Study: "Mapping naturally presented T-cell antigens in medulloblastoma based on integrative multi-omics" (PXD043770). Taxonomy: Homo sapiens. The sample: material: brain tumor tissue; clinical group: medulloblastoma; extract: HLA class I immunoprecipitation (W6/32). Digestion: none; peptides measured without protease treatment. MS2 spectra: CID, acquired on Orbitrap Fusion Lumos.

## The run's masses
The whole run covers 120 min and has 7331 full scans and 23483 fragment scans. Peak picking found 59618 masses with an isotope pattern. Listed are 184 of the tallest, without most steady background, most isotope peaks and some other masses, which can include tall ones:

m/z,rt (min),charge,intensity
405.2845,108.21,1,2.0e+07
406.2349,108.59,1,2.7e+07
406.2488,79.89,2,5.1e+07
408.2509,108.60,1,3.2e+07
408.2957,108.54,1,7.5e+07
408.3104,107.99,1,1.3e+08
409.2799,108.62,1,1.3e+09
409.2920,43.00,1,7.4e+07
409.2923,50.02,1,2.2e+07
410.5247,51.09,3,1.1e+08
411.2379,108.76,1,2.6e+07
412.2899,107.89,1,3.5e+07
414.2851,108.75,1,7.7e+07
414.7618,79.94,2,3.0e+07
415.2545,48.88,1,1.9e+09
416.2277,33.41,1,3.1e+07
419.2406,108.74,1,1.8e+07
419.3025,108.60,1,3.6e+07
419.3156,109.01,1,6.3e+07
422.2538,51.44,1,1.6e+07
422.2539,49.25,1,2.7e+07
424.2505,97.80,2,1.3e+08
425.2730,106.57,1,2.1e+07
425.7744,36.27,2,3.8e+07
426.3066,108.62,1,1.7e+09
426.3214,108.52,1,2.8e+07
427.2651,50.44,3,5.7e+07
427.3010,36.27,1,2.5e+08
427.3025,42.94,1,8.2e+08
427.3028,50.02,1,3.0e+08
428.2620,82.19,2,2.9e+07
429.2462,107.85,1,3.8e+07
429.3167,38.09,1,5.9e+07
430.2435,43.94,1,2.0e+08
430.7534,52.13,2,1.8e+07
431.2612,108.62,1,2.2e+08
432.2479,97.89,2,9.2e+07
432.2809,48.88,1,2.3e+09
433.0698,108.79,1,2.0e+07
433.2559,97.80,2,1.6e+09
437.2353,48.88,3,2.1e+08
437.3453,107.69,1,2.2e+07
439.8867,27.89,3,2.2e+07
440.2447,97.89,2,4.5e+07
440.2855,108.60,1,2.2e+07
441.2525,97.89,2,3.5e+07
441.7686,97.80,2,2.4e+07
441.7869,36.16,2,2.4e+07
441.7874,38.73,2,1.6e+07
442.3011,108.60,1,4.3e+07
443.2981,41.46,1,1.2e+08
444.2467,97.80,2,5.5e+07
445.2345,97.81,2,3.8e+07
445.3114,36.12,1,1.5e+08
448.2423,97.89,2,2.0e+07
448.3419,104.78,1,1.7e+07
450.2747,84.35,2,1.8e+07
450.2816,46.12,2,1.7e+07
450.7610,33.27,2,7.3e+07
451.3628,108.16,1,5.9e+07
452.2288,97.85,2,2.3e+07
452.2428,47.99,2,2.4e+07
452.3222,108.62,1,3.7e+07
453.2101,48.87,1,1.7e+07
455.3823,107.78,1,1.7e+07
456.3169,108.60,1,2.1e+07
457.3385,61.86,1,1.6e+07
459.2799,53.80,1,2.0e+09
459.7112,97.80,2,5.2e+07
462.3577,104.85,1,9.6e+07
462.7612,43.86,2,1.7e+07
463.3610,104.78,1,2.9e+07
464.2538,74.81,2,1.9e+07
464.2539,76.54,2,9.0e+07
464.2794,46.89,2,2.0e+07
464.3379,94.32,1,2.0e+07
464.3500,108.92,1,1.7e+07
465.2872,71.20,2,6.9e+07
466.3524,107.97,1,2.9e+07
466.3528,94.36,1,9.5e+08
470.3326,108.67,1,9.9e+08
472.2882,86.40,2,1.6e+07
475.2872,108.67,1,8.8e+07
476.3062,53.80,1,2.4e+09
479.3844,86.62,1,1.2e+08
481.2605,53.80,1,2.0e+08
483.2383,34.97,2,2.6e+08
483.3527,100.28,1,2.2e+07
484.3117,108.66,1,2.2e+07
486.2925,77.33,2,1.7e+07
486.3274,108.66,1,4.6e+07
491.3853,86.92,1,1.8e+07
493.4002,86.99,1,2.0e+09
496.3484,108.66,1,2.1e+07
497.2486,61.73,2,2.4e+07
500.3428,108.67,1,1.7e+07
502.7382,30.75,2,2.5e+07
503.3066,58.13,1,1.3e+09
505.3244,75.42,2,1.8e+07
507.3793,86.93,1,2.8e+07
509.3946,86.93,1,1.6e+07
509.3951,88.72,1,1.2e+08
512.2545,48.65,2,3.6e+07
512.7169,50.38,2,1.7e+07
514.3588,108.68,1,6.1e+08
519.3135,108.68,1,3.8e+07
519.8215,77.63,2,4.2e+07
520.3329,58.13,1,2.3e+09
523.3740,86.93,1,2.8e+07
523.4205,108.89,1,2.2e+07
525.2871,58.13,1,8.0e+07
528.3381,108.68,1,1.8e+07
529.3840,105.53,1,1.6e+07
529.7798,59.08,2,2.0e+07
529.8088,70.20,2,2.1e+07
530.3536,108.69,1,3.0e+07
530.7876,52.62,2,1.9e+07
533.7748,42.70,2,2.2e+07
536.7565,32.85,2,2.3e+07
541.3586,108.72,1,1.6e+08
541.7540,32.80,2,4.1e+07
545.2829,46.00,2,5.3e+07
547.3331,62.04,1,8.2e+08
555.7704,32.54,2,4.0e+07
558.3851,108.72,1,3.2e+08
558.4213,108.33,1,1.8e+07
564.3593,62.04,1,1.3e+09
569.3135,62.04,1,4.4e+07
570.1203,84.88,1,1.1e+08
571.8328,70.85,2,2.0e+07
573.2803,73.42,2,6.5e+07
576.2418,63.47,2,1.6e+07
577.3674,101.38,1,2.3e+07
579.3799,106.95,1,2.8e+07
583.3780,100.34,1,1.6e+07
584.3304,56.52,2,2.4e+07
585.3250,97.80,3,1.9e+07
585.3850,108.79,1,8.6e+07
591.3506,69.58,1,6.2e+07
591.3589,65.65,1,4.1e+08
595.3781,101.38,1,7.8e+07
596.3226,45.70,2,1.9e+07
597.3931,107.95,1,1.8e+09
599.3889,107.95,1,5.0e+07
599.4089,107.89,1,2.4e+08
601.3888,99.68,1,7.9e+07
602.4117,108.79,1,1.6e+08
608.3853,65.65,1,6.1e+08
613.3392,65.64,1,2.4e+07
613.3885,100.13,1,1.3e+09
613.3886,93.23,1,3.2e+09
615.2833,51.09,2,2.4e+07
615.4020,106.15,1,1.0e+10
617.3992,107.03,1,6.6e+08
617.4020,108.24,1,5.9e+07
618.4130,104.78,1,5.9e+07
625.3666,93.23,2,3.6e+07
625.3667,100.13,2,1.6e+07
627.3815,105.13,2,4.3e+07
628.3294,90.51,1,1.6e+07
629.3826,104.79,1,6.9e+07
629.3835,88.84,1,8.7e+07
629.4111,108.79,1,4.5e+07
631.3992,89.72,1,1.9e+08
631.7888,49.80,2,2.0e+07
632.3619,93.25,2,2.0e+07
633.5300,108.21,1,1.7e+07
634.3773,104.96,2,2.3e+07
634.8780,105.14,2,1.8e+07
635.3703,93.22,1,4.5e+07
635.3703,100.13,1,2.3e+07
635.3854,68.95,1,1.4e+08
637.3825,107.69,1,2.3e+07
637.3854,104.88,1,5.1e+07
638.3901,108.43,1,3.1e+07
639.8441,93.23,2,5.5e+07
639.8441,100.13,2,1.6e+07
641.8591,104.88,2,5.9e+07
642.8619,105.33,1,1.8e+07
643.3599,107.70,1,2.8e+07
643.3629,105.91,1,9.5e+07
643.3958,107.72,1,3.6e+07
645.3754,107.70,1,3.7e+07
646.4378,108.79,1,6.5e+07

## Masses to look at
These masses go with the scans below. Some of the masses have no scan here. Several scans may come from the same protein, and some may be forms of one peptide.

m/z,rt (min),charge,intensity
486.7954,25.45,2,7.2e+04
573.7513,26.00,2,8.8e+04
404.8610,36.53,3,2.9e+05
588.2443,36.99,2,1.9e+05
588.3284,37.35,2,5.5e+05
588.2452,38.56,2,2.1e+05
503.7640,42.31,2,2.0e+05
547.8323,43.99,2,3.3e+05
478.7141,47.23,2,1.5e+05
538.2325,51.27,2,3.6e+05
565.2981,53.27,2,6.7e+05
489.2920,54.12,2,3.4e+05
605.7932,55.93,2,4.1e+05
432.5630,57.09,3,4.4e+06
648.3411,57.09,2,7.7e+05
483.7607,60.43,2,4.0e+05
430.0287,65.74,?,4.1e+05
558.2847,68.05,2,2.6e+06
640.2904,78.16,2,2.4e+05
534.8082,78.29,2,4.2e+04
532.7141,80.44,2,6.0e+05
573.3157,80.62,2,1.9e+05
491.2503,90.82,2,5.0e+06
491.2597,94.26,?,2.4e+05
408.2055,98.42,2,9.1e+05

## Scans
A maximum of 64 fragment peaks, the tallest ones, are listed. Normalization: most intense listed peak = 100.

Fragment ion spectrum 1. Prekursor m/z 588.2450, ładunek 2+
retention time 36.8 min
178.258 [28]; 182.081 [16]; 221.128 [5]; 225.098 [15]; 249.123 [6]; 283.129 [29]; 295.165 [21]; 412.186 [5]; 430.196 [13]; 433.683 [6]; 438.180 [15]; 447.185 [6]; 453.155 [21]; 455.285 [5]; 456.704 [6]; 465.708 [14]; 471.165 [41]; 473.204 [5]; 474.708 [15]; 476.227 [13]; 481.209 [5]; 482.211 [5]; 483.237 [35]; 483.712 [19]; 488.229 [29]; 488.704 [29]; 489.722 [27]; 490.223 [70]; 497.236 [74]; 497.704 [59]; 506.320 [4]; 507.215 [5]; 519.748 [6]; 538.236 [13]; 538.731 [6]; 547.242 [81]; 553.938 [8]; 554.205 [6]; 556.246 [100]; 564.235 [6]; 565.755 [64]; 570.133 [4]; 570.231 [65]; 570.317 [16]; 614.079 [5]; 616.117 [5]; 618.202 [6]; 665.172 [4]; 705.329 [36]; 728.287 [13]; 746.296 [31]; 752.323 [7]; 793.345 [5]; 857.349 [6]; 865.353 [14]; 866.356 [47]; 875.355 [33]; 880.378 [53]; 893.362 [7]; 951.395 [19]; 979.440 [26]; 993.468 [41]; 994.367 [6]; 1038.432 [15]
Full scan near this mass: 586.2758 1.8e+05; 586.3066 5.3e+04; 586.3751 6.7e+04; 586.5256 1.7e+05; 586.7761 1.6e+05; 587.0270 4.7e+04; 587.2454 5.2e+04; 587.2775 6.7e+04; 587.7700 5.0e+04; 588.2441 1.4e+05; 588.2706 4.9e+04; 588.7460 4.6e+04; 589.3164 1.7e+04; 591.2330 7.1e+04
Proposed sequence: HSMDM[Oxidation]KFTY (firm)
Protein: Endothelial PAS domain-containing protein 1 (EPAS1, Q99814)
Peak annotations: 182.081 is y1, 225.098 is b2, 283.129 is y2, 412.186 is y3-18, 430.196 is y3, 438.180 is b7-18^2+, 447.185 is b7^2+, 453.155 is b4-18, 471.165 is b4, 488.704 is b8-18^2+, 497.704 is b8^2+, 538.236 is int(DM[Oxidation]KF), 554.205 is b5-64, 556.246 is parent-64^2+, 618.202 is b5, 705.329 is y5, 728.287 is b6-18, 746.296 is b6, 875.355 is b7-18, 893.362 is b7, 951.395 is y7, 1038.432 is y8

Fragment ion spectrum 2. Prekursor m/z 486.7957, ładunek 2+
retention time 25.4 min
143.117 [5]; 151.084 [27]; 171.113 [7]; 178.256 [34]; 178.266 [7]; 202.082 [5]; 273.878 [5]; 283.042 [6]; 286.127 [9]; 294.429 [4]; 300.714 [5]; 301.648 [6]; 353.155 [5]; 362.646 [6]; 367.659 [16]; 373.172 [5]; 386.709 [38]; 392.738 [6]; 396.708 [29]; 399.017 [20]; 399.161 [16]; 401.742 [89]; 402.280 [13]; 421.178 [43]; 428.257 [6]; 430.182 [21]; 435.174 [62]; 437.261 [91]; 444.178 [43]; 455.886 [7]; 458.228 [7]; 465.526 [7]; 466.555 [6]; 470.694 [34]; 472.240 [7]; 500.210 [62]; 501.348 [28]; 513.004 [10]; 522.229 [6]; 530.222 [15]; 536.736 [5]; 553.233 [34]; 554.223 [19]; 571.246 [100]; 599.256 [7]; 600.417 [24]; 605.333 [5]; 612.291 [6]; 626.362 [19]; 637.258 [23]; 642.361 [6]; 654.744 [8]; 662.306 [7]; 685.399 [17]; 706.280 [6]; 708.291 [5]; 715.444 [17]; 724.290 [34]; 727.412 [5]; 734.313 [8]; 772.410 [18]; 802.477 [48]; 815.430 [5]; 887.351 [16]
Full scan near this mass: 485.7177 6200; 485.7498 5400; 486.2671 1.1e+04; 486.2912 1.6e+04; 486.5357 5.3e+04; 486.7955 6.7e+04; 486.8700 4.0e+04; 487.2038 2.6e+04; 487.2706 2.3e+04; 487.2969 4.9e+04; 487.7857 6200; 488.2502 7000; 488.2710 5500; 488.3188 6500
Proposed sequence: VASDVVRKV (firm)
Protein: Glypican-1 (GPC1, P35052)
Peak annotations: 143.117 is a2, 171.113 is b2, 300.714 is y5^2+, 373.172 is b4, 392.738 is y7-18^2+, 401.742 is y7^2+, 402.280 is y3, 428.257 is b8^2+, 437.261 is y8^2+, 472.240 is b5, 501.348 is y4, 600.417 is y5, 715.444 is y6, 727.412 is b7, 802.477 is y7

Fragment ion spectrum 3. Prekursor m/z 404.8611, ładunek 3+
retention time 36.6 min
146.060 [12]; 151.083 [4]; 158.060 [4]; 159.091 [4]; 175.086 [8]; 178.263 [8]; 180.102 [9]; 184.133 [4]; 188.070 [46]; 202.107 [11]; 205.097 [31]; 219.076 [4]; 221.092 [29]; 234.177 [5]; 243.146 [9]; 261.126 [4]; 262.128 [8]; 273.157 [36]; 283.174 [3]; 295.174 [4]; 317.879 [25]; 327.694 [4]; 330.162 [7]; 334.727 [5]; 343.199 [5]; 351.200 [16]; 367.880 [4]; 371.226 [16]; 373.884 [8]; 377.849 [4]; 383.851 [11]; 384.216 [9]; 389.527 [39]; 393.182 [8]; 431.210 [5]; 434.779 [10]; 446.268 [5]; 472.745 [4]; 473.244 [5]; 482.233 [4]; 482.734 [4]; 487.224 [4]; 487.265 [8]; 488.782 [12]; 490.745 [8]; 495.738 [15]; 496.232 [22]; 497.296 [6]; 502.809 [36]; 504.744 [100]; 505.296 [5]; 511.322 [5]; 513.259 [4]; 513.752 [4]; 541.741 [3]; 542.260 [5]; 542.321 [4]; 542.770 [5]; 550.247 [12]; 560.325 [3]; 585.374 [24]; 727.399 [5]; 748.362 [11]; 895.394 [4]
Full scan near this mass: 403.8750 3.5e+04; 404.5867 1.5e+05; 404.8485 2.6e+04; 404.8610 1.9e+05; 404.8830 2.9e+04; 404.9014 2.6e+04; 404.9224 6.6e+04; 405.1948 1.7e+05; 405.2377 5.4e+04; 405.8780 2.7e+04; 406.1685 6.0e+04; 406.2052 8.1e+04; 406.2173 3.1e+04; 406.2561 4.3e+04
Proposed sequence: IM[Oxidation]KDKDNFW (fair)
Protein: Actin-related protein 2 (ACTR2, P61160), if the peptide is right
Peak annotations: 159.091 is immonium W, 205.097 is y1, 261.126 is b2, 431.210 is b7^2+, 487.224 is b4-17, 495.738 is b8-18^2+, 496.232 is b8-17^2+, 504.744 is b8^2+, 550.247 is y8^2+

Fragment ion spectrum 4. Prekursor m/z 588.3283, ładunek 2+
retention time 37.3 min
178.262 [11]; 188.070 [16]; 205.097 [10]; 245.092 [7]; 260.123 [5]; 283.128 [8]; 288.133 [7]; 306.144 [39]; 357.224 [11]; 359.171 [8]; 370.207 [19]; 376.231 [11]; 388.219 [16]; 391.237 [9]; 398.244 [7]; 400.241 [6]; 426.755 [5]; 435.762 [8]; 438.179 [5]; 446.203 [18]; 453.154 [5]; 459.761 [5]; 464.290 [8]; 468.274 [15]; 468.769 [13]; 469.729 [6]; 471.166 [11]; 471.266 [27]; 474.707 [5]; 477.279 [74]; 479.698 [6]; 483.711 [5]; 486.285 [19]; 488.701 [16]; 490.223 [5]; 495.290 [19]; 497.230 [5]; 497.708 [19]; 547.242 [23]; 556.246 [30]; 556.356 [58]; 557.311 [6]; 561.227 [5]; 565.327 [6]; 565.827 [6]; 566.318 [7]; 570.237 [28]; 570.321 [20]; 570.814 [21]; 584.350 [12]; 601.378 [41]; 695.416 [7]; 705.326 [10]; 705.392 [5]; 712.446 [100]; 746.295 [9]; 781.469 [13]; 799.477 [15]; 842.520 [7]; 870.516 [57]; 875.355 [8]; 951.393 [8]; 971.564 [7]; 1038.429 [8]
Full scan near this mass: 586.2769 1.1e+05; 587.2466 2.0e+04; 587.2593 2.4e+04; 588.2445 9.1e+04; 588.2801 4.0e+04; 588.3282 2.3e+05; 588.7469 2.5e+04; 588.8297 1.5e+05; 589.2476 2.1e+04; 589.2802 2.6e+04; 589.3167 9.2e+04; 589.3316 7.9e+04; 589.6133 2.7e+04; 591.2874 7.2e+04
Proposed sequence: RTVNLKSATW (firm)
Protein: Endothelial PAS domain-containing protein 1 (EPAS1, Q99814)
Peak annotations: 205.097 is y1, 260.123 is int(SAT), 288.133 is y2-18, 306.144 is y2, 357.224 is b3, 359.171 is y3-18, 388.219 is int(KSAT), 391.237 is b7-18^2+, 400.241 is b7^2+, 426.755 is b8-18^2+, 435.762 is b8^2+, 446.203 is y4-18, 471.266 is b4, 477.279 is b9-18^2+, 486.285 is b9^2+, 556.356 is a5, 584.350 is b5, 695.416 is b6-17, 705.392 is y6, 712.446 is b6, 781.469 is b7-18, 799.477 is b7, 842.520 is a8, 870.516 is b8, 971.564 is b9
Apparently also in the isolation window: HSMDM[Oxidation]KFTY, charge 2, m/z 588.24; its peaks: 283.128 is y2, 471.166 is b4, 705.326 is y5, 746.295 is b6, 951.393 is y7, 1038.429 is y8

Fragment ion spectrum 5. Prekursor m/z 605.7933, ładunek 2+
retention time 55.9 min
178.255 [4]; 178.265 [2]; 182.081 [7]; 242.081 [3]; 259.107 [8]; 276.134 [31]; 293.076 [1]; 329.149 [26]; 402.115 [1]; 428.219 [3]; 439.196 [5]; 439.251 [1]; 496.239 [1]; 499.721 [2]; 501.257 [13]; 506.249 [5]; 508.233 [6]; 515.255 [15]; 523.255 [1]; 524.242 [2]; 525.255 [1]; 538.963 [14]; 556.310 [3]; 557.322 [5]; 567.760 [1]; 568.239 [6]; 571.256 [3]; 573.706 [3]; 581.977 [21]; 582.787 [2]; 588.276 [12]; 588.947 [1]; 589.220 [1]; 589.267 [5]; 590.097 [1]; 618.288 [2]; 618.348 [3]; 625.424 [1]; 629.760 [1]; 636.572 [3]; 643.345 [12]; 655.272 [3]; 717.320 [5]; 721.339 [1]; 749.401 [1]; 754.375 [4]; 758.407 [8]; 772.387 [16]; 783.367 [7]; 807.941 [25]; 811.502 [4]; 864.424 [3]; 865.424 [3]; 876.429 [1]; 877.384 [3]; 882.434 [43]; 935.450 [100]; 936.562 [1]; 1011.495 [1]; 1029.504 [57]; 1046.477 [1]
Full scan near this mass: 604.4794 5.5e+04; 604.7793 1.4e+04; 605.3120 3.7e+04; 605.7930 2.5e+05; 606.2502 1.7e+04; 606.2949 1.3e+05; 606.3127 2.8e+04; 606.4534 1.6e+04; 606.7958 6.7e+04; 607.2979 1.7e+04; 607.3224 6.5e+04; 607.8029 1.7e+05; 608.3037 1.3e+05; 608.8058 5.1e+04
Proposed sequence: FQYESKVFY (firm)
Protein: 14-3-3 protein eta (YWHAH, Q04917)
Peak annotations: 182.081 is y1, 259.107 is b2-17, 276.134 is b2, 329.149 is y2, 428.219 is y3, 439.196 is b3, 506.249 is b8-18^2+, 515.255 is b8^2+, 523.255 is y8-18^2+, 556.310 is y4, 568.239 is b4, 643.345 is y5, 655.272 is b5, 754.375 is y6-18, 772.387 is y6, 783.367 is b6, 864.424 is b7-18, 865.424 is b7-18 13C, 882.434 is b7, 935.450 is y7, 1011.495 is b8-18, 1029.504 is b8, 1046.477 is y8-17

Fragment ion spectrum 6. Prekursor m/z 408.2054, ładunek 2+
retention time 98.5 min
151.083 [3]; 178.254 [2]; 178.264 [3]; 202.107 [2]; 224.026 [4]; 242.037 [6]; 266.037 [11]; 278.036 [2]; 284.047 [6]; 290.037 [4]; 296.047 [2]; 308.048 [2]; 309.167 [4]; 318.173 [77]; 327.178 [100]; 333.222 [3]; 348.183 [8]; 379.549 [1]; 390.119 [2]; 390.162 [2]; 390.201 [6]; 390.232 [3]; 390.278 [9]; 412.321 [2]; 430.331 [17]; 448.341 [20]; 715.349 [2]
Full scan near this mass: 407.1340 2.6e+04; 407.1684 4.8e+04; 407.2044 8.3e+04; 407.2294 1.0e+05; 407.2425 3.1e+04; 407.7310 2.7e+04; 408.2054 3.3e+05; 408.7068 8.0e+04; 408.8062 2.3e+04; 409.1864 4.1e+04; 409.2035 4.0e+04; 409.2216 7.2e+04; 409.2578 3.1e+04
Proposed sequence: unassigned

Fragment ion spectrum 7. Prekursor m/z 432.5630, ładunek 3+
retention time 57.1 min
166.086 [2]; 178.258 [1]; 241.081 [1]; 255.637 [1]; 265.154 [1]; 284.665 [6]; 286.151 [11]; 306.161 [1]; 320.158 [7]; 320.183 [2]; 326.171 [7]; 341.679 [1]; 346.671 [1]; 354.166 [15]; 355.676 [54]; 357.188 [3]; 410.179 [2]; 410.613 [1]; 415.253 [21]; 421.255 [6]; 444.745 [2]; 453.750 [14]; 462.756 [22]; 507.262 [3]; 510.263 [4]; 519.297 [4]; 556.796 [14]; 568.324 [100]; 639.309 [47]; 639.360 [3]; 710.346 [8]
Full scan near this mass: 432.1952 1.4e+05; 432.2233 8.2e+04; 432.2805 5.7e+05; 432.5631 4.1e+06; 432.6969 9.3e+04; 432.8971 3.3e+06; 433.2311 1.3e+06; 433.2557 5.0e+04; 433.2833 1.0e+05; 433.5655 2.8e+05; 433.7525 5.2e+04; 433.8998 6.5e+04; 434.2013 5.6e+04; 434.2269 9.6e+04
Proposed sequence: EEIREAFRVF (firm)
Protein: Calmodulin-1 (CALM1, P0DP23) (or a close relative)
Peak annotations: 166.086 is y1, 241.081 is b2-18, 255.637 is b4-18^2+, 265.154 is y2, 284.665 is y4^2+, 286.151 is int(RE), 320.158 is b5-18^2+, 320.183 is y5^2+, 354.166 is b3-18, 355.676 is b6-18^2+, 357.188 is int(REA), 421.255 is y3, 453.750 is y7-18^2+, 462.756 is y7^2+, 507.262 is b8-18^2+, 510.263 is b4-18, 519.297 is y8^2+, 556.796 is b9-18^2+, 568.324 is y4, 639.309 is b5-18, 639.360 is y5, 710.346 is b6-18

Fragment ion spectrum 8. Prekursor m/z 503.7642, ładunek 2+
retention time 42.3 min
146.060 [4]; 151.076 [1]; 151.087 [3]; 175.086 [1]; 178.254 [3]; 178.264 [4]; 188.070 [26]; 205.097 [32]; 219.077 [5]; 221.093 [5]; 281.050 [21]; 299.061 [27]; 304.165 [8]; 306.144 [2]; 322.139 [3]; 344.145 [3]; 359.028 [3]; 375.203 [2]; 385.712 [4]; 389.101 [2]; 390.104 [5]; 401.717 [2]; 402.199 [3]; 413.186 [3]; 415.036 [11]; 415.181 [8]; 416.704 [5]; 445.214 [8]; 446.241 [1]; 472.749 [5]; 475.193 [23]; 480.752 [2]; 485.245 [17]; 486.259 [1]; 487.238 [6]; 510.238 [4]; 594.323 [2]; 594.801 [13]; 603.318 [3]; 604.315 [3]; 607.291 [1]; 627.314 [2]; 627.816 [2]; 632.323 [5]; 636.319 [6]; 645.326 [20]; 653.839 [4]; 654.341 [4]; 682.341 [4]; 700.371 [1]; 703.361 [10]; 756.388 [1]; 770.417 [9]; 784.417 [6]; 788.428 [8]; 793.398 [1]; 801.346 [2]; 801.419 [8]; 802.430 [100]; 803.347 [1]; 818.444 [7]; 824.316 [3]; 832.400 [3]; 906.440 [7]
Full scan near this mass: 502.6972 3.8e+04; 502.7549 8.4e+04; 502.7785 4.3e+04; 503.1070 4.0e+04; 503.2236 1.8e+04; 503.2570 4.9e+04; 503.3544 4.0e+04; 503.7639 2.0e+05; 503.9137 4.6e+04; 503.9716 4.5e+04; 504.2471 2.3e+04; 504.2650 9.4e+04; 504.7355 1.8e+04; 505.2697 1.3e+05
Proposed sequence: STDKTVAVW (firm)
Protein: U5 small nuclear ribonucleoprotein 40 kDa protein (SNRNP40, Q96DI7)
Peak annotations: 205.097 is y1, 304.165 is y2, 375.203 is y3, 401.717 is b8^2+, 415.181 is b4-17, 632.323 is b6, 703.361 is b7, 784.417 is b8-18, 801.419 is y7-17, 802.430 is b8, 818.444 is y7

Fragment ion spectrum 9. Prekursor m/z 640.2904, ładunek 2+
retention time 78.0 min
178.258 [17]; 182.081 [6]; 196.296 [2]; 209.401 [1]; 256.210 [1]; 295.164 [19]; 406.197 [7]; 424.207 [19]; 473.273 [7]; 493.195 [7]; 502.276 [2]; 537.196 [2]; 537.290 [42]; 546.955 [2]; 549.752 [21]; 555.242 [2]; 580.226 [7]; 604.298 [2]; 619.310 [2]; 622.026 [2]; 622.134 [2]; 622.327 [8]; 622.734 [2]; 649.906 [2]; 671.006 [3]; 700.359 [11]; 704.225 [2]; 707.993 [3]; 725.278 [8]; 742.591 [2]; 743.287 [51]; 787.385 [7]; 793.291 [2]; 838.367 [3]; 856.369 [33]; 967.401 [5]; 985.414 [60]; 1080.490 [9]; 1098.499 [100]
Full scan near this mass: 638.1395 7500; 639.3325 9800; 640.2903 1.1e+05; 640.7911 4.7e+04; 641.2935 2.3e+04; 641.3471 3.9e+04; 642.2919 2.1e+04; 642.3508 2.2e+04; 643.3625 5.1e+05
Proposed sequence: FTDESYLELY (firm)
Protein: Exosome complex component 10 (EXOSC10, Q01780)
Peak annotations: 182.081 is y1, 295.164 is y2, 406.197 is y3-18, 424.207 is y3, 493.195 is b4, 537.290 is y4, 580.226 is b5, 700.359 is y5, 725.278 is b6-18, 743.287 is b6, 787.385 is y6, 838.367 is b7-18, 856.369 is b7, 967.401 is b8-18, 985.414 is b8, 1080.490 is b9-18, 1098.499 is b9

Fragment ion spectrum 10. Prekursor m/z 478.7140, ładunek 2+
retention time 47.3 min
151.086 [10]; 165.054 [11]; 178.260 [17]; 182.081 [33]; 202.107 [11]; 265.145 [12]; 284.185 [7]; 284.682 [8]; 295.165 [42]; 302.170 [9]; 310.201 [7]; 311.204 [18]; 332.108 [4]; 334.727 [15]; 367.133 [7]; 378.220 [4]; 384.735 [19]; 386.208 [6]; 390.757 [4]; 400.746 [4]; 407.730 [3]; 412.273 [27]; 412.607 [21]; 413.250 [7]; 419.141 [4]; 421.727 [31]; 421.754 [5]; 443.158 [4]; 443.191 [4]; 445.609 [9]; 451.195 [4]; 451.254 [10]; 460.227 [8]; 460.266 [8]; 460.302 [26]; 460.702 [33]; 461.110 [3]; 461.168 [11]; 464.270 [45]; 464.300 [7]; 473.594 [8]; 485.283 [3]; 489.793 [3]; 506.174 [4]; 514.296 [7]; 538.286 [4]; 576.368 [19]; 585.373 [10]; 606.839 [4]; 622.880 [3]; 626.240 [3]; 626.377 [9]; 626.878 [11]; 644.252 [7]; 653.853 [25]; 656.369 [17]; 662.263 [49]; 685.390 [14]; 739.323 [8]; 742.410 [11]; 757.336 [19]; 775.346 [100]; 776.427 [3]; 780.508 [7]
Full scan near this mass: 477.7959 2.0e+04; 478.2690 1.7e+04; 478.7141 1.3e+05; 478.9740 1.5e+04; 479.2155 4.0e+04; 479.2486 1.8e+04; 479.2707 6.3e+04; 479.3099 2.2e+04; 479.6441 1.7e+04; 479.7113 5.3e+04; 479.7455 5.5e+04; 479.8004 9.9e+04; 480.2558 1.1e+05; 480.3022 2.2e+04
Proposed sequence: DSESSGVLY (firm)
Protein: Cytokine receptor-like factor 3 (CRLF3, Q8IUI8)
Peak annotations: 182.081 is y1, 295.165 is y2, 332.108 is b3, 419.141 is b4, 451.254 is y4, 506.174 is b5, 538.286 is y5, 644.252 is b7-18, 662.263 is b7, 757.336 is b8-18, 775.346 is b8

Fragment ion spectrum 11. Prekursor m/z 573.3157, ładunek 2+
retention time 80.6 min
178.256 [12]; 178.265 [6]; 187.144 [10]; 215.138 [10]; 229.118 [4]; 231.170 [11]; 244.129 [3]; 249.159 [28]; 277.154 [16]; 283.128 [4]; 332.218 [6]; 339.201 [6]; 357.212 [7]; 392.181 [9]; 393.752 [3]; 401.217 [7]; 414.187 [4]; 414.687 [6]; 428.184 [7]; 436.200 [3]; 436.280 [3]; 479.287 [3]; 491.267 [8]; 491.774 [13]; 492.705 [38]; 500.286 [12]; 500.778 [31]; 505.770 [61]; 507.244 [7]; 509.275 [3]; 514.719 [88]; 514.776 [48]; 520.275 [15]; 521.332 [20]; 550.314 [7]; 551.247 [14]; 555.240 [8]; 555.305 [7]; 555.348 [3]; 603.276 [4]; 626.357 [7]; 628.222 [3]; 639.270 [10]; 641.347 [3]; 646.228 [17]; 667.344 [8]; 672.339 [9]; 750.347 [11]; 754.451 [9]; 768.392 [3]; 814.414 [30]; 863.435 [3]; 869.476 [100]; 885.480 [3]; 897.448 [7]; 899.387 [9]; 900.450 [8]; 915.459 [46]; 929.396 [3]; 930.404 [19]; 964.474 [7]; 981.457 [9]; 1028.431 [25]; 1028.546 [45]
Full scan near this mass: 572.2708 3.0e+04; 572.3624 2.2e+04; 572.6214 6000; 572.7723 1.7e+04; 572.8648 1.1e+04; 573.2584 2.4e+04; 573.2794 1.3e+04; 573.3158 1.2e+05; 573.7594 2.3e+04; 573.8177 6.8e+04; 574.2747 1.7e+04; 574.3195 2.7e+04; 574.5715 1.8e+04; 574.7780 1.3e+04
Proposed sequence: YLDKFFTLV (firm)
Protein: Dedicator of cytokinesis protein 6 (DOCK6, Q96HP0)
Peak annotations: 187.144 is int(TL-28), 215.138 is int(TL), 229.118 is int(LD), 231.170 is y2, 244.129 is int(DK), 249.159 is a2, 277.154 is b2, 332.218 is y3, 357.212 is int(LDK), 392.181 is b3, 479.287 is y4, 505.770 is b8-18^2+, 509.275 is int(FFTL), 514.776 is b8^2+, 520.275 is b4, 626.357 is y5, 667.344 is b5, 754.451 is y6, 814.414 is b6, 869.476 is y7, 897.448 is b7-18, 915.459 is b7, 1028.546 is b8

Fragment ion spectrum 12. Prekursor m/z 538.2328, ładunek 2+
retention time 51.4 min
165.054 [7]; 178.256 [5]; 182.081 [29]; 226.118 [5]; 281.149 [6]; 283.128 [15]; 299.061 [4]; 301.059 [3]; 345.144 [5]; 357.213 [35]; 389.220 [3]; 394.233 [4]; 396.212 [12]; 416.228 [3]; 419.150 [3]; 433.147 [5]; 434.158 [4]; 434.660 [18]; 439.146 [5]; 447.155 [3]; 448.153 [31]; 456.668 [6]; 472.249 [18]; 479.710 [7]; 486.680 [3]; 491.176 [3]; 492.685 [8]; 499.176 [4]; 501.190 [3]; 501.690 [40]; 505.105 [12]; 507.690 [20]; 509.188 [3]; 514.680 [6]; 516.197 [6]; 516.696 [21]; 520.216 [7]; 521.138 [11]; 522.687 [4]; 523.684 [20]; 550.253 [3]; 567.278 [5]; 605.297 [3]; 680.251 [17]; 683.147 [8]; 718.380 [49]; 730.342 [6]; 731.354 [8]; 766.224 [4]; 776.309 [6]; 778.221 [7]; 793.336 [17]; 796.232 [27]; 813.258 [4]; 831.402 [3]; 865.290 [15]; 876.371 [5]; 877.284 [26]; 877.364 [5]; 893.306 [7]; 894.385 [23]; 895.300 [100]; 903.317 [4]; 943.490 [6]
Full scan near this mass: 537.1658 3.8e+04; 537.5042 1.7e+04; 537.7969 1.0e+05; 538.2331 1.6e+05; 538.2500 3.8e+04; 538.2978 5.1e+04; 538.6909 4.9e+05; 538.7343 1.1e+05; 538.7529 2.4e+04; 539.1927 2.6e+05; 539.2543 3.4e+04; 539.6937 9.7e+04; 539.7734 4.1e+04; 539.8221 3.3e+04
Proposed sequence: ESEYGNITY (firm)
Protein: Tyrosine-protein phosphatase non-receptor type 6 (PTPN6, P29350)
Peak annotations: 182.081 is y1, 283.128 is y2, 396.212 is y3, 491.176 is b4-18, 509.188 is b4, 550.253 is y5-17, 567.278 is y5, 680.251 is b6, 730.342 is y6, 776.309 is b7-17, 793.336 is b7, 876.371 is b8-18, 877.364 is b8-17, 894.385 is b8

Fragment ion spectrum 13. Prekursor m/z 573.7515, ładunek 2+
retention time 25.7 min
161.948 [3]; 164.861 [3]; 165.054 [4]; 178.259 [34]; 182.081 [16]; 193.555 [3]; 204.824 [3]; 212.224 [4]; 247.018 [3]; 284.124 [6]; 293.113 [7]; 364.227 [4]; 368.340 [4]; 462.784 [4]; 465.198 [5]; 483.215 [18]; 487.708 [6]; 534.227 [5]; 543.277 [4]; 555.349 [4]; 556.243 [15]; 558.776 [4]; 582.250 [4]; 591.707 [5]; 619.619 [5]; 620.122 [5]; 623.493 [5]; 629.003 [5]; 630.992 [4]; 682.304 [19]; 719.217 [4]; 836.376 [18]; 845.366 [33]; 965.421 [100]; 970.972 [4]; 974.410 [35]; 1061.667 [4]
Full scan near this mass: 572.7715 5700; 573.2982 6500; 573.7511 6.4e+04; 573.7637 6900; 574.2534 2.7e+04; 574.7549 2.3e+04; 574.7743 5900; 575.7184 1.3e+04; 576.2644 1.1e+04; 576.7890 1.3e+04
Proposed sequence: ATEYKNEEY (firm)
Protein: YTH domain-containing protein 1 (YTHDC1, Q96MU7)
Peak annotations: 182.081 is y1, 284.124 is b3-18, 293.113 is y2-18, 465.198 is b4, 483.215 is b8^2+, 487.708 is y7^2+, 682.304 is y5, 836.376 is b7, 845.366 is y6, 965.421 is b8, 974.410 is y7

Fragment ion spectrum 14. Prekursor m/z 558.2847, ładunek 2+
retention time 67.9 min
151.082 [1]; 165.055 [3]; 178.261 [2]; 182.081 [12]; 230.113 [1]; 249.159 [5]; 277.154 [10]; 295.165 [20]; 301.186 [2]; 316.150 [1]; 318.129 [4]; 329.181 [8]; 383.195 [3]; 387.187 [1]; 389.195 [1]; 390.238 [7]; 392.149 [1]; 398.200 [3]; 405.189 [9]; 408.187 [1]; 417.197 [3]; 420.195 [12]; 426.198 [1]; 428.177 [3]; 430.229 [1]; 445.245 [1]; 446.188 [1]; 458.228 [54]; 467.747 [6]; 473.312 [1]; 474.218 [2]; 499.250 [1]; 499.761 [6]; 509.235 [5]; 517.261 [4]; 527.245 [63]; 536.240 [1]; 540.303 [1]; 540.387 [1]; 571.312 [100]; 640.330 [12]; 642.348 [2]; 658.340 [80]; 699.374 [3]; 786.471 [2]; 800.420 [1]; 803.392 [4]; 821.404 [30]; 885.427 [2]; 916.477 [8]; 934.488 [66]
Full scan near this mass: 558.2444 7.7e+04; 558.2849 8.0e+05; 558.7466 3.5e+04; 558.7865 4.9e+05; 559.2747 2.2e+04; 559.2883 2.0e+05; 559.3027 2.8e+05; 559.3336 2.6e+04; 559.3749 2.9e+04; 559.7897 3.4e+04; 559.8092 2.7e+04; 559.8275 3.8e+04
Proposed sequence: VTDTGALYLY (firm)
Protein: tRNA (34-2'-O)-methyltransferase regulator WDR6 (WDR6, Q9NNW5)
Peak annotations: 182.081 is y1, 230.113 is int(TGA), 277.154 is y2-18, 295.165 is y2, 316.150 is b3, 318.129 is int(TDT), 390.238 is int(LYL), 417.197 is b4, 458.228 is y3, 474.218 is b5, 527.245 is b6-18, 571.312 is y4, 640.330 is b7-18, 642.348 is y5, 658.340 is b7, 699.374 is y6, 800.420 is y7, 803.392 is b8-18, 821.404 is b8, 916.477 is b9-18, 934.488 is b9

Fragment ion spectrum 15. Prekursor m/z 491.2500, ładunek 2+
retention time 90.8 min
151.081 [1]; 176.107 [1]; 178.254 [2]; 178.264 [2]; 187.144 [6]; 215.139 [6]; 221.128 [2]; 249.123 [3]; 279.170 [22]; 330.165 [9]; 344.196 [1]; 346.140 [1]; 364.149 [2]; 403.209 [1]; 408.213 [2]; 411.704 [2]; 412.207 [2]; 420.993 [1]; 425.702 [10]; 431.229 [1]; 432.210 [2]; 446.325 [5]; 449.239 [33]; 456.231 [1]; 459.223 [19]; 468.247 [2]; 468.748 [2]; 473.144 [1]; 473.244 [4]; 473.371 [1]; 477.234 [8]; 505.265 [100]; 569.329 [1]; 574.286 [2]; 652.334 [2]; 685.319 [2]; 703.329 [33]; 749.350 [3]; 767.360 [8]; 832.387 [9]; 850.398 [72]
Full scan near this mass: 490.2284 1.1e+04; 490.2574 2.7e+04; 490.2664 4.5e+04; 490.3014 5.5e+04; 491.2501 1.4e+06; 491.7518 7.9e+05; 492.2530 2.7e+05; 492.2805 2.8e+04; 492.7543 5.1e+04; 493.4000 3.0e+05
Proposed sequence: TIDFPEFL (firm)
Protein: Calmodulin-1 (CALM1, P0DP23)
Peak annotations: 187.144 is a2, 215.139 is b2, 279.170 is y2, 330.165 is b3, 408.213 is y3, 449.239 is a4, 459.223 is b4-18, 477.234 is b4, 505.265 is y4, 574.286 is b5, 652.334 is y5, 685.319 is b6-18, 703.329 is b6, 749.350 is y6-18, 767.360 is y6, 832.387 is b7-18, 850.398 is b7

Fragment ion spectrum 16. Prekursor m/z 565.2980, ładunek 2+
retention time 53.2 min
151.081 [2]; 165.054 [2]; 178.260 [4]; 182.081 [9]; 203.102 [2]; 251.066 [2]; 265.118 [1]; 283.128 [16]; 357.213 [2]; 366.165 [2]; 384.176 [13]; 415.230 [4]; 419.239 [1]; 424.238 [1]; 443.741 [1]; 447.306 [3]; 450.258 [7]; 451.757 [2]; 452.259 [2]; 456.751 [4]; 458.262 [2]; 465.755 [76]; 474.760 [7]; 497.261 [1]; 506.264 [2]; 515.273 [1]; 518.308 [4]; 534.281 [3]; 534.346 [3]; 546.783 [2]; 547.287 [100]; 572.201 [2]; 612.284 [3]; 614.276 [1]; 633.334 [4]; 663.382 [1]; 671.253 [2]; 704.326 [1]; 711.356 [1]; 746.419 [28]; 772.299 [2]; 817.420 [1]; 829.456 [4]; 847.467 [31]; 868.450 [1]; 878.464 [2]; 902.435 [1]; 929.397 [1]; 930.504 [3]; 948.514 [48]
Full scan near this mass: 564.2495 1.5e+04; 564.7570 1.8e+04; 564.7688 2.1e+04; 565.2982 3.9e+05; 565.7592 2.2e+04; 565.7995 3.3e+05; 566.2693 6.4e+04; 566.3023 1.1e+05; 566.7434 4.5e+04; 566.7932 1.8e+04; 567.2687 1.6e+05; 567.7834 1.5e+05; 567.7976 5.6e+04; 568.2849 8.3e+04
Proposed sequence: RVYVDITTY (firm)
Protein: GPI-anchor transamidase component PIGT (PIGT, Q969N2)
Peak annotations: 182.081 is y1, 203.102 is int(TT), 265.118 is y2-18, 283.128 is y2, 366.165 is y3-18, 384.176 is y3, 415.230 is b7-18^2+, 419.239 is b3, 424.238 is b7^2+, 465.755 is b8-18^2+, 474.760 is b8^2+, 497.261 is y4, 518.308 is b4, 612.284 is y5, 633.334 is b5, 711.356 is y6, 746.419 is b6, 829.456 is b7-18, 847.467 is b7, 930.504 is b8-18, 948.514 is b8

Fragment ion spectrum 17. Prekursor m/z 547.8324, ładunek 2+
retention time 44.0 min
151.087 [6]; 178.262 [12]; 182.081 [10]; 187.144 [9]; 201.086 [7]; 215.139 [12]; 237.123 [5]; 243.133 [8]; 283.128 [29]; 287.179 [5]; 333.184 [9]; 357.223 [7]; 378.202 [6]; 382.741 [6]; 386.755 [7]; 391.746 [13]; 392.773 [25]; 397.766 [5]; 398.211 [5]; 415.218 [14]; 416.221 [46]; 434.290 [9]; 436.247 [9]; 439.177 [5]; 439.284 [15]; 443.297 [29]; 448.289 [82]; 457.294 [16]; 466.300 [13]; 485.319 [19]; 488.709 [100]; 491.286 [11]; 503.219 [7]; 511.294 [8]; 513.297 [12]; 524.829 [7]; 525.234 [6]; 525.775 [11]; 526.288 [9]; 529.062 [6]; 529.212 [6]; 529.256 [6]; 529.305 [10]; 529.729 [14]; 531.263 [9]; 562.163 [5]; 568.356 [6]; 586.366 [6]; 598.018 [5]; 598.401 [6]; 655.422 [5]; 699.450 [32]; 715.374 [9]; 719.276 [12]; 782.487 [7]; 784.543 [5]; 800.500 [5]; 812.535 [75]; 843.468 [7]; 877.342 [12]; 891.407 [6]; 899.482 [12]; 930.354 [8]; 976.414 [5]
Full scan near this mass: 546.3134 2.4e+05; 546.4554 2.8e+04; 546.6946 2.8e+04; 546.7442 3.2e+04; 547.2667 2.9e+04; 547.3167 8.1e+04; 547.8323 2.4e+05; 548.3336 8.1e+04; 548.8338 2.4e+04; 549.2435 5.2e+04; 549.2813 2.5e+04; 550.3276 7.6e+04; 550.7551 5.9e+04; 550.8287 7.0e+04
Proposed sequence: RSLKTILTY (firm)
Protein: Dedicator of cytokinesis protein 6 (DOCK6, Q96HP0) (or a close relative)
Peak annotations: 182.081 is y1, 283.128 is y2, 357.223 is b3, 378.202 is y3-18, 397.766 is b7-18^2+, 448.289 is b8-18^2+, 457.294 is b8^2+, 485.319 is b4, 491.286 is y4-18, 568.356 is b5-18, 586.366 is b5, 699.450 is b6, 784.543 is a7, 812.535 is b7

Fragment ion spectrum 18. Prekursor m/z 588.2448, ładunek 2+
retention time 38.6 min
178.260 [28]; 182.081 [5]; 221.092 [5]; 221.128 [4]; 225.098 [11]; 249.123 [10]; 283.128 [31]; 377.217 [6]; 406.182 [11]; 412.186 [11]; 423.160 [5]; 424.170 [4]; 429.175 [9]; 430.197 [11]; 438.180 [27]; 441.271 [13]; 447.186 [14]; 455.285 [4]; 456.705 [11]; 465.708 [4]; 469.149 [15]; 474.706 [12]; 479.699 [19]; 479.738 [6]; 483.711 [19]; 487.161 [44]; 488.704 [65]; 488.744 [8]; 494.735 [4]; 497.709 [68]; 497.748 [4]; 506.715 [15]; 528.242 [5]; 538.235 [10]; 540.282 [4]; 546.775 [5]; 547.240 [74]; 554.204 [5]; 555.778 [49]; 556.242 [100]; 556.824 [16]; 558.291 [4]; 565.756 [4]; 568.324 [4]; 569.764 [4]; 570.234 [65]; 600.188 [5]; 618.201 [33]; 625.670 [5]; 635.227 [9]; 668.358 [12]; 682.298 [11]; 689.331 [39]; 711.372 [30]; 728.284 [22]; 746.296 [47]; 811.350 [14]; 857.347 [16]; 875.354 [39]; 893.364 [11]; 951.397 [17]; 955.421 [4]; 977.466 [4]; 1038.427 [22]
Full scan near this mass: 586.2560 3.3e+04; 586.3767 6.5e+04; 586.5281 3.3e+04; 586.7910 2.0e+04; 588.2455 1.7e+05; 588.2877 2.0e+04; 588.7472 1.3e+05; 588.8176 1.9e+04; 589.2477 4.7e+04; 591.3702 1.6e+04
Same precursor as scan 1, but 2 min later. A modification may sit on another residue here, which would move the fragments between the two sites. Recurring here: that scan's b7, b7^2+, b8^2+, y1, y2, y3, y7 and y8.
Proposed sequence: HSM[Oxidation]DMKFTY (firm)
Protein: Endothelial PAS domain-containing protein 1 (EPAS1, Q99814)
Peak annotations: 182.081 is y1, 221.128 is int(FT-28), 225.098 is b2, 249.123 is int(FT), 283.128 is y2, 377.217 is int(KFT), 412.186 is y3-18, 423.160 is b4-64, 430.197 is y3, 438.180 is b7-18^2+, 447.186 is b7^2+, 469.149 is b4-18, 487.161 is b4, 488.704 is b8-18^2+, 497.709 is b8^2+, 540.282 is y4-18, 554.204 is b5-64, 558.291 is y4, 600.188 is b5-18, 618.201 is b5, 682.298 is b6-64, 689.331 is y5, 728.284 is b6-18, 746.296 is b6, 875.354 is b7-18, 893.364 is b7, 951.397 is y7, 1038.427 is y8

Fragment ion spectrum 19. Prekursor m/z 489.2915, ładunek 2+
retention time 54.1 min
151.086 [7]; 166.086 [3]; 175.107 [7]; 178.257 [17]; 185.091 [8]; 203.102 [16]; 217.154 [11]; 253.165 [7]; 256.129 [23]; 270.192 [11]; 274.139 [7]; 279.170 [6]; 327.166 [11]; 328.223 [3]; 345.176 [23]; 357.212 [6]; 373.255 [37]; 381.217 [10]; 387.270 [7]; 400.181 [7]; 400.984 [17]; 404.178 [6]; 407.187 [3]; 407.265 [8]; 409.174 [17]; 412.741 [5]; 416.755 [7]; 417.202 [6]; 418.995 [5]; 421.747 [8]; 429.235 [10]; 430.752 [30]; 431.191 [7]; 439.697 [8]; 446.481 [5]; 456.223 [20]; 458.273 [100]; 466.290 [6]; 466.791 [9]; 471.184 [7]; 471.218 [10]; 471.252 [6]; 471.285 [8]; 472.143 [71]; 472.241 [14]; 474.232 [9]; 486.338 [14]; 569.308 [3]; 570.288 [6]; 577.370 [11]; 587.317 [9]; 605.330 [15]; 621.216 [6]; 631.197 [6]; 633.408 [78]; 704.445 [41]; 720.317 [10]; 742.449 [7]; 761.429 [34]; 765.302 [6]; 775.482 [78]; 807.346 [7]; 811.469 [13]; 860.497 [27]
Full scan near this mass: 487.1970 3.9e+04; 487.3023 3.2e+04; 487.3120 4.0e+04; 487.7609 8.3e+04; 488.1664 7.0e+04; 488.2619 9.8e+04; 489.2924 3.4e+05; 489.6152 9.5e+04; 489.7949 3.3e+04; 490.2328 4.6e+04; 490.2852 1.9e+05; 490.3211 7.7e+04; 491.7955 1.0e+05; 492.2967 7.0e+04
Proposed sequence: TTAAFIRVV (firm)
Protein: 26S proteasome regulatory subunit 6B (PSMC4, P43686)
Peak annotations: 175.107 is a2, 185.091 is b2-18, 203.102 is b2, 217.154 is y2, 256.129 is b3-18, 270.192 is int(IR), 274.139 is b3, 327.166 is b4-18, 345.176 is b4, 373.255 is y3, 381.217 is b7^2+, 421.747 is b8-18^2+, 430.752 is b8^2+, 474.232 is b5-18, 486.338 is y4, 587.317 is b6-18, 605.330 is b6, 633.408 is y5, 704.445 is y6, 761.429 is b7, 775.482 is y7, 860.497 is b8

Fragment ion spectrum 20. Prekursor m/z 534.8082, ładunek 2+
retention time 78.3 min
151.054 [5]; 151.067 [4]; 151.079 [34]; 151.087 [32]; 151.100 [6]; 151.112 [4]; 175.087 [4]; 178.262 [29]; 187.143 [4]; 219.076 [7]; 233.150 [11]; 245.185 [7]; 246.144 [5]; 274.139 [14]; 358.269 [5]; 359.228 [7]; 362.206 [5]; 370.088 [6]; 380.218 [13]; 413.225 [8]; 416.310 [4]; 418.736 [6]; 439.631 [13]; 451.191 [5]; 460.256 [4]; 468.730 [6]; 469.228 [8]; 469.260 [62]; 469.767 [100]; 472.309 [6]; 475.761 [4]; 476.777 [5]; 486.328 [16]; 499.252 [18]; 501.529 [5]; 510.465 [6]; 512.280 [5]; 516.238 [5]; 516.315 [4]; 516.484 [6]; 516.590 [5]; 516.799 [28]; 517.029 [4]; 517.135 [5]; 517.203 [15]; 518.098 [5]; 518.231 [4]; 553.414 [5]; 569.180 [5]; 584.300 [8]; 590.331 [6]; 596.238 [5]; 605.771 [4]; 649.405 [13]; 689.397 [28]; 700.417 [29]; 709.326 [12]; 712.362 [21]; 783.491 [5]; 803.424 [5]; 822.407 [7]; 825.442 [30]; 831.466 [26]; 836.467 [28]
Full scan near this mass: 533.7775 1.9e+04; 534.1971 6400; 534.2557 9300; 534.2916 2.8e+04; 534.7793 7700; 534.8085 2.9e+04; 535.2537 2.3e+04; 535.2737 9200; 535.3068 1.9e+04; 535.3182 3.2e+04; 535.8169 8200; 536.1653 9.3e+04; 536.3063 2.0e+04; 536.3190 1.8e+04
Proposed sequence: HLLPEVFTL (fair)
Protein: Polyunsaturated fatty acid lipoxygenase ALOX15B (ALOX15B, O15296), if the peptide is right
Peak annotations: 233.150 is y2, 362.206 is y3-18, 380.218 is y3, 418.736 is b7^2+, 460.256 is b8-18^2+, 469.260 is b8^2+, 590.331 is b5, 689.397 is b6, 836.467 is b7

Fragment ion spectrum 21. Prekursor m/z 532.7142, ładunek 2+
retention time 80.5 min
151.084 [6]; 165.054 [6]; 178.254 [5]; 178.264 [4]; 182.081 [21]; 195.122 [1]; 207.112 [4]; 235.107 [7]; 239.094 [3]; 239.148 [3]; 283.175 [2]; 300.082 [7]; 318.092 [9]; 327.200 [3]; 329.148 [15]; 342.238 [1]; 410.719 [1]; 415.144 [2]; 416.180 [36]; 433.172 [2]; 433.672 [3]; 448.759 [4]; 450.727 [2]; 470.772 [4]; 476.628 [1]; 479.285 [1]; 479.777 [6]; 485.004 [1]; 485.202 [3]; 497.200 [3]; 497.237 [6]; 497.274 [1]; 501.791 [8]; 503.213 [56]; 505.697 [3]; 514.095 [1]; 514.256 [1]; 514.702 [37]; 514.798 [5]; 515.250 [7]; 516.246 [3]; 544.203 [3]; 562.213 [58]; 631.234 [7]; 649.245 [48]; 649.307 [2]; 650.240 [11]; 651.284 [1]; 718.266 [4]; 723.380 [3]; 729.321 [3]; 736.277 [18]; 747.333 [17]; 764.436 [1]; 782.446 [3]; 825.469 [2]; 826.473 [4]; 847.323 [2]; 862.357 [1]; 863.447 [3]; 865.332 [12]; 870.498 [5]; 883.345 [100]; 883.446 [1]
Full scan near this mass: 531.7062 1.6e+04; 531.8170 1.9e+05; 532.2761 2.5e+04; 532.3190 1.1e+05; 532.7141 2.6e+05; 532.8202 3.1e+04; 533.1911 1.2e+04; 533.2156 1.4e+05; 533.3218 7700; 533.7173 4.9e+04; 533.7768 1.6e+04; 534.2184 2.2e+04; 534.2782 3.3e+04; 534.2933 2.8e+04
Proposed sequence: DSDPFSSFY (firm)
Protein: 26S proteasome non-ATPase regulatory subunit 5 (PSMD5, Q16401)
Peak annotations: 182.081 is y1, 207.112 is int(FS-28), 235.107 is int(FS), 300.082 is b3-18, 318.092 is b3, 329.148 is y2, 415.144 is b4, 416.180 is y3, 485.202 is y4-18, 503.213 is y4, 544.203 is b5-18, 562.213 is b5, 631.234 is b6-18, 649.245 is b6, 718.266 is b7-18, 729.321 is y6-18, 736.277 is b7, 747.333 is y6, 862.357 is y7, 865.332 is b8-18, 883.345 is b8

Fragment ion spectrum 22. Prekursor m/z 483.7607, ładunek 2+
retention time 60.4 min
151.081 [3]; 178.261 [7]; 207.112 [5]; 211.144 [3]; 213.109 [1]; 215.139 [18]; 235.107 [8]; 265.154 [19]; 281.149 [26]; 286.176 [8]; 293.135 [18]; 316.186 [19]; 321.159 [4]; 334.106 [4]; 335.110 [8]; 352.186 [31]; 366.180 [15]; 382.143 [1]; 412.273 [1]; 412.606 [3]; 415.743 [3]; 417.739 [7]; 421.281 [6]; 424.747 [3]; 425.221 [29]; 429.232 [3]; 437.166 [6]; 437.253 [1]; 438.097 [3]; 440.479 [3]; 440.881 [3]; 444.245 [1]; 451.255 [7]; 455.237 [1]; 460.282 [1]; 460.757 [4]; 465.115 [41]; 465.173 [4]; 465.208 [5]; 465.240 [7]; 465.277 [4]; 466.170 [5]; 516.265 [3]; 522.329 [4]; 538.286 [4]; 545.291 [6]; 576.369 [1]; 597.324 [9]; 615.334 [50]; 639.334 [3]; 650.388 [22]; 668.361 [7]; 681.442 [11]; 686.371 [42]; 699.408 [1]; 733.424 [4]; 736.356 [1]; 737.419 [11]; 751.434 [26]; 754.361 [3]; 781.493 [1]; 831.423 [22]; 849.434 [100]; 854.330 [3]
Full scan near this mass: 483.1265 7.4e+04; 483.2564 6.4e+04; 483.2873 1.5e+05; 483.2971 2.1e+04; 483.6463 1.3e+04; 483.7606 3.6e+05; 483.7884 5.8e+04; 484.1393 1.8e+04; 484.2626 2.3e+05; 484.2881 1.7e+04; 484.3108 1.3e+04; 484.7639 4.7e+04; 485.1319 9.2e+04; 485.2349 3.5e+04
Proposed sequence: VLDTSVAYV (firm)
Protein: Kinesin-like protein KIF1A (KIF1A, Q12756)
Peak annotations: 207.112 is int(AY-28), 235.107 is int(AY), 281.149 is y2, 352.186 is y3, 429.232 is b4, 451.255 is y4, 516.265 is b5, 538.286 is y5, 597.324 is b6-18, 615.334 is b6, 639.334 is y6, 668.361 is b7-18, 686.371 is b7, 736.356 is y7-18, 754.361 is y7, 831.423 is b8-18, 849.434 is b8

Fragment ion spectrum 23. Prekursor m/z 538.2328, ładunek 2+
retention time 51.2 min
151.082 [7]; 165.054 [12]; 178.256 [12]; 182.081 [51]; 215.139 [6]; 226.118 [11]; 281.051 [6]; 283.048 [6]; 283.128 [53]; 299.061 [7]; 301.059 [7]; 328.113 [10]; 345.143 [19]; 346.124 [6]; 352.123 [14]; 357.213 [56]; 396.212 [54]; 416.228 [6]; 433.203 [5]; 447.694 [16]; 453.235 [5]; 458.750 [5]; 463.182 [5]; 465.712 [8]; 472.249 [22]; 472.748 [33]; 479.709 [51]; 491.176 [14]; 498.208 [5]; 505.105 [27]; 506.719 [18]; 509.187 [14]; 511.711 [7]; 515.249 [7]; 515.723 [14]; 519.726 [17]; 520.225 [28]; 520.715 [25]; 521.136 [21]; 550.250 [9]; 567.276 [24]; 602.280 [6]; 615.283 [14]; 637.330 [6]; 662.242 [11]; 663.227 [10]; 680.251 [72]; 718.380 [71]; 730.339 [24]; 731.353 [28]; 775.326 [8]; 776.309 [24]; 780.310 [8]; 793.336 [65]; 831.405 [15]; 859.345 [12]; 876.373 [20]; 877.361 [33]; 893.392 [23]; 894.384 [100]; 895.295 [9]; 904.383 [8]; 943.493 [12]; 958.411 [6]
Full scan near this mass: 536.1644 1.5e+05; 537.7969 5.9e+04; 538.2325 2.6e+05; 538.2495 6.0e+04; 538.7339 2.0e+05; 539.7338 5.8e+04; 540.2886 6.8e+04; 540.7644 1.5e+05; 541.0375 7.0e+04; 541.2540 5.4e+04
The same precursor as scan 12 and at about the same time. Shared peaks include scan 12's b6, b7, b8, y1, y2, y3, y5 and y6.
Proposed sequence: ESEYGNITY (firm)
Protein: Tyrosine-protein phosphatase non-receptor type 6 (PTPN6, P29350)
Peak annotations: 182.081 is y1, 215.139 is int(IT), 283.128 is y2, 328.113 is b3-18, 346.124 is b3, 396.212 is y3, 491.176 is b4-18, 509.187 is b4, 550.250 is y5-17, 567.276 is y5, 662.242 is b6-18, 663.227 is b6-17, 680.251 is b6, 730.339 is y6, 775.326 is b7-18, 776.309 is b7-17, 793.336 is b7, 876.373 is b8-18, 877.361 is b8-17, 894.384 is b8

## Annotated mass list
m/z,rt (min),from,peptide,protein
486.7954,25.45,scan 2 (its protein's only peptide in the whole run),VASDVVRKV,GPC1 (rests on one peptide)
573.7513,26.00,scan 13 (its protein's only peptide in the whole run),ATEYKNEEY,YTHDC1 (rests on one peptide)
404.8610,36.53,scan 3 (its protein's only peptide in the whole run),IM[Oxidation]KDKDNFW (uncertain),"ACTR2, if the peptide is right (rests on one peptide)"
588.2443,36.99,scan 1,HSMDM[Oxidation]KFTY,EPAS1
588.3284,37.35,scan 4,RTVNLKSATW,EPAS1
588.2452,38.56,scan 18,HSM[Oxidation]DMKFTY,EPAS1
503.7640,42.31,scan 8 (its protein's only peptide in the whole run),STDKTVAVW,SNRNP40 (rests on one peptide)
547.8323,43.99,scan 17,RSLKTILTY,DOCK6 (or a close relative)
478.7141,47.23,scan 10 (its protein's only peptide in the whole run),DSESSGVLY,CRLF3 (rests on one peptide)
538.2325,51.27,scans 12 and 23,ESEYGNITY,PTPN6
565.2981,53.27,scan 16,RVYVDITTY,PIGT
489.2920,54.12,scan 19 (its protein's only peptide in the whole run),TTAAFIRVV,PSMC4 (rests on one peptide)
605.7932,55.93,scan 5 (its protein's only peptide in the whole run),FQYESKVFY,YWHAH (rests on one peptide)
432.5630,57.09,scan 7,EEIREAFRVF,CALM1 (or a close relative)
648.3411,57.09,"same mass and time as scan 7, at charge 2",EEIREAFRVF,CALM1 (or a close relative)
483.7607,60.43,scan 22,VLDTSVAYV,KIF1A
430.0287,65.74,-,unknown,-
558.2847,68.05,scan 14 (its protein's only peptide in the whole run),VTDTGALYLY,WDR6 (rests on one peptide)
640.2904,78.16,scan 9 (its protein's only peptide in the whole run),FTDESYLELY,EXOSC10 (rests on one peptide)
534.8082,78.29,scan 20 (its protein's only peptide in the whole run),HLLPEVFTL (uncertain),"ALOX15B, if the peptide is right (rests on one peptide)"
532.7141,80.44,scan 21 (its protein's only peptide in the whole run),DSDPFSSFY,PSMD5 (rests on one peptide)
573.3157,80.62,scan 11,YLDKFFTLV,DOCK6
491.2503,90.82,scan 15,TIDFPEFL,CALM1
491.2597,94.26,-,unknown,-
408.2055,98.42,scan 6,unknown,-

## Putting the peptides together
- Scans 1, 4 and 18: 2 peptides of Endothelial PAS domain-containing protein 1 (EPAS1, Q99814). These scans cover residues 181-190 and 248-256 of its 870 residues.
- Scans 7 and 15: 2 peptides of Calmodulin-1 (CALM1, P0DP23). These scans cover residues 63-70 and 84-93 of its 149 residues. 1 of the peptides could also come from a close relative.
- Scans 11 and 17: 2 peptides of Dedicator of cytokinesis protein 6 (DOCK6, Q96HP0). These scans cover residues 723-731 and 1527-1535 of its 2047 residues. 1 of the peptides could also come from a close relative.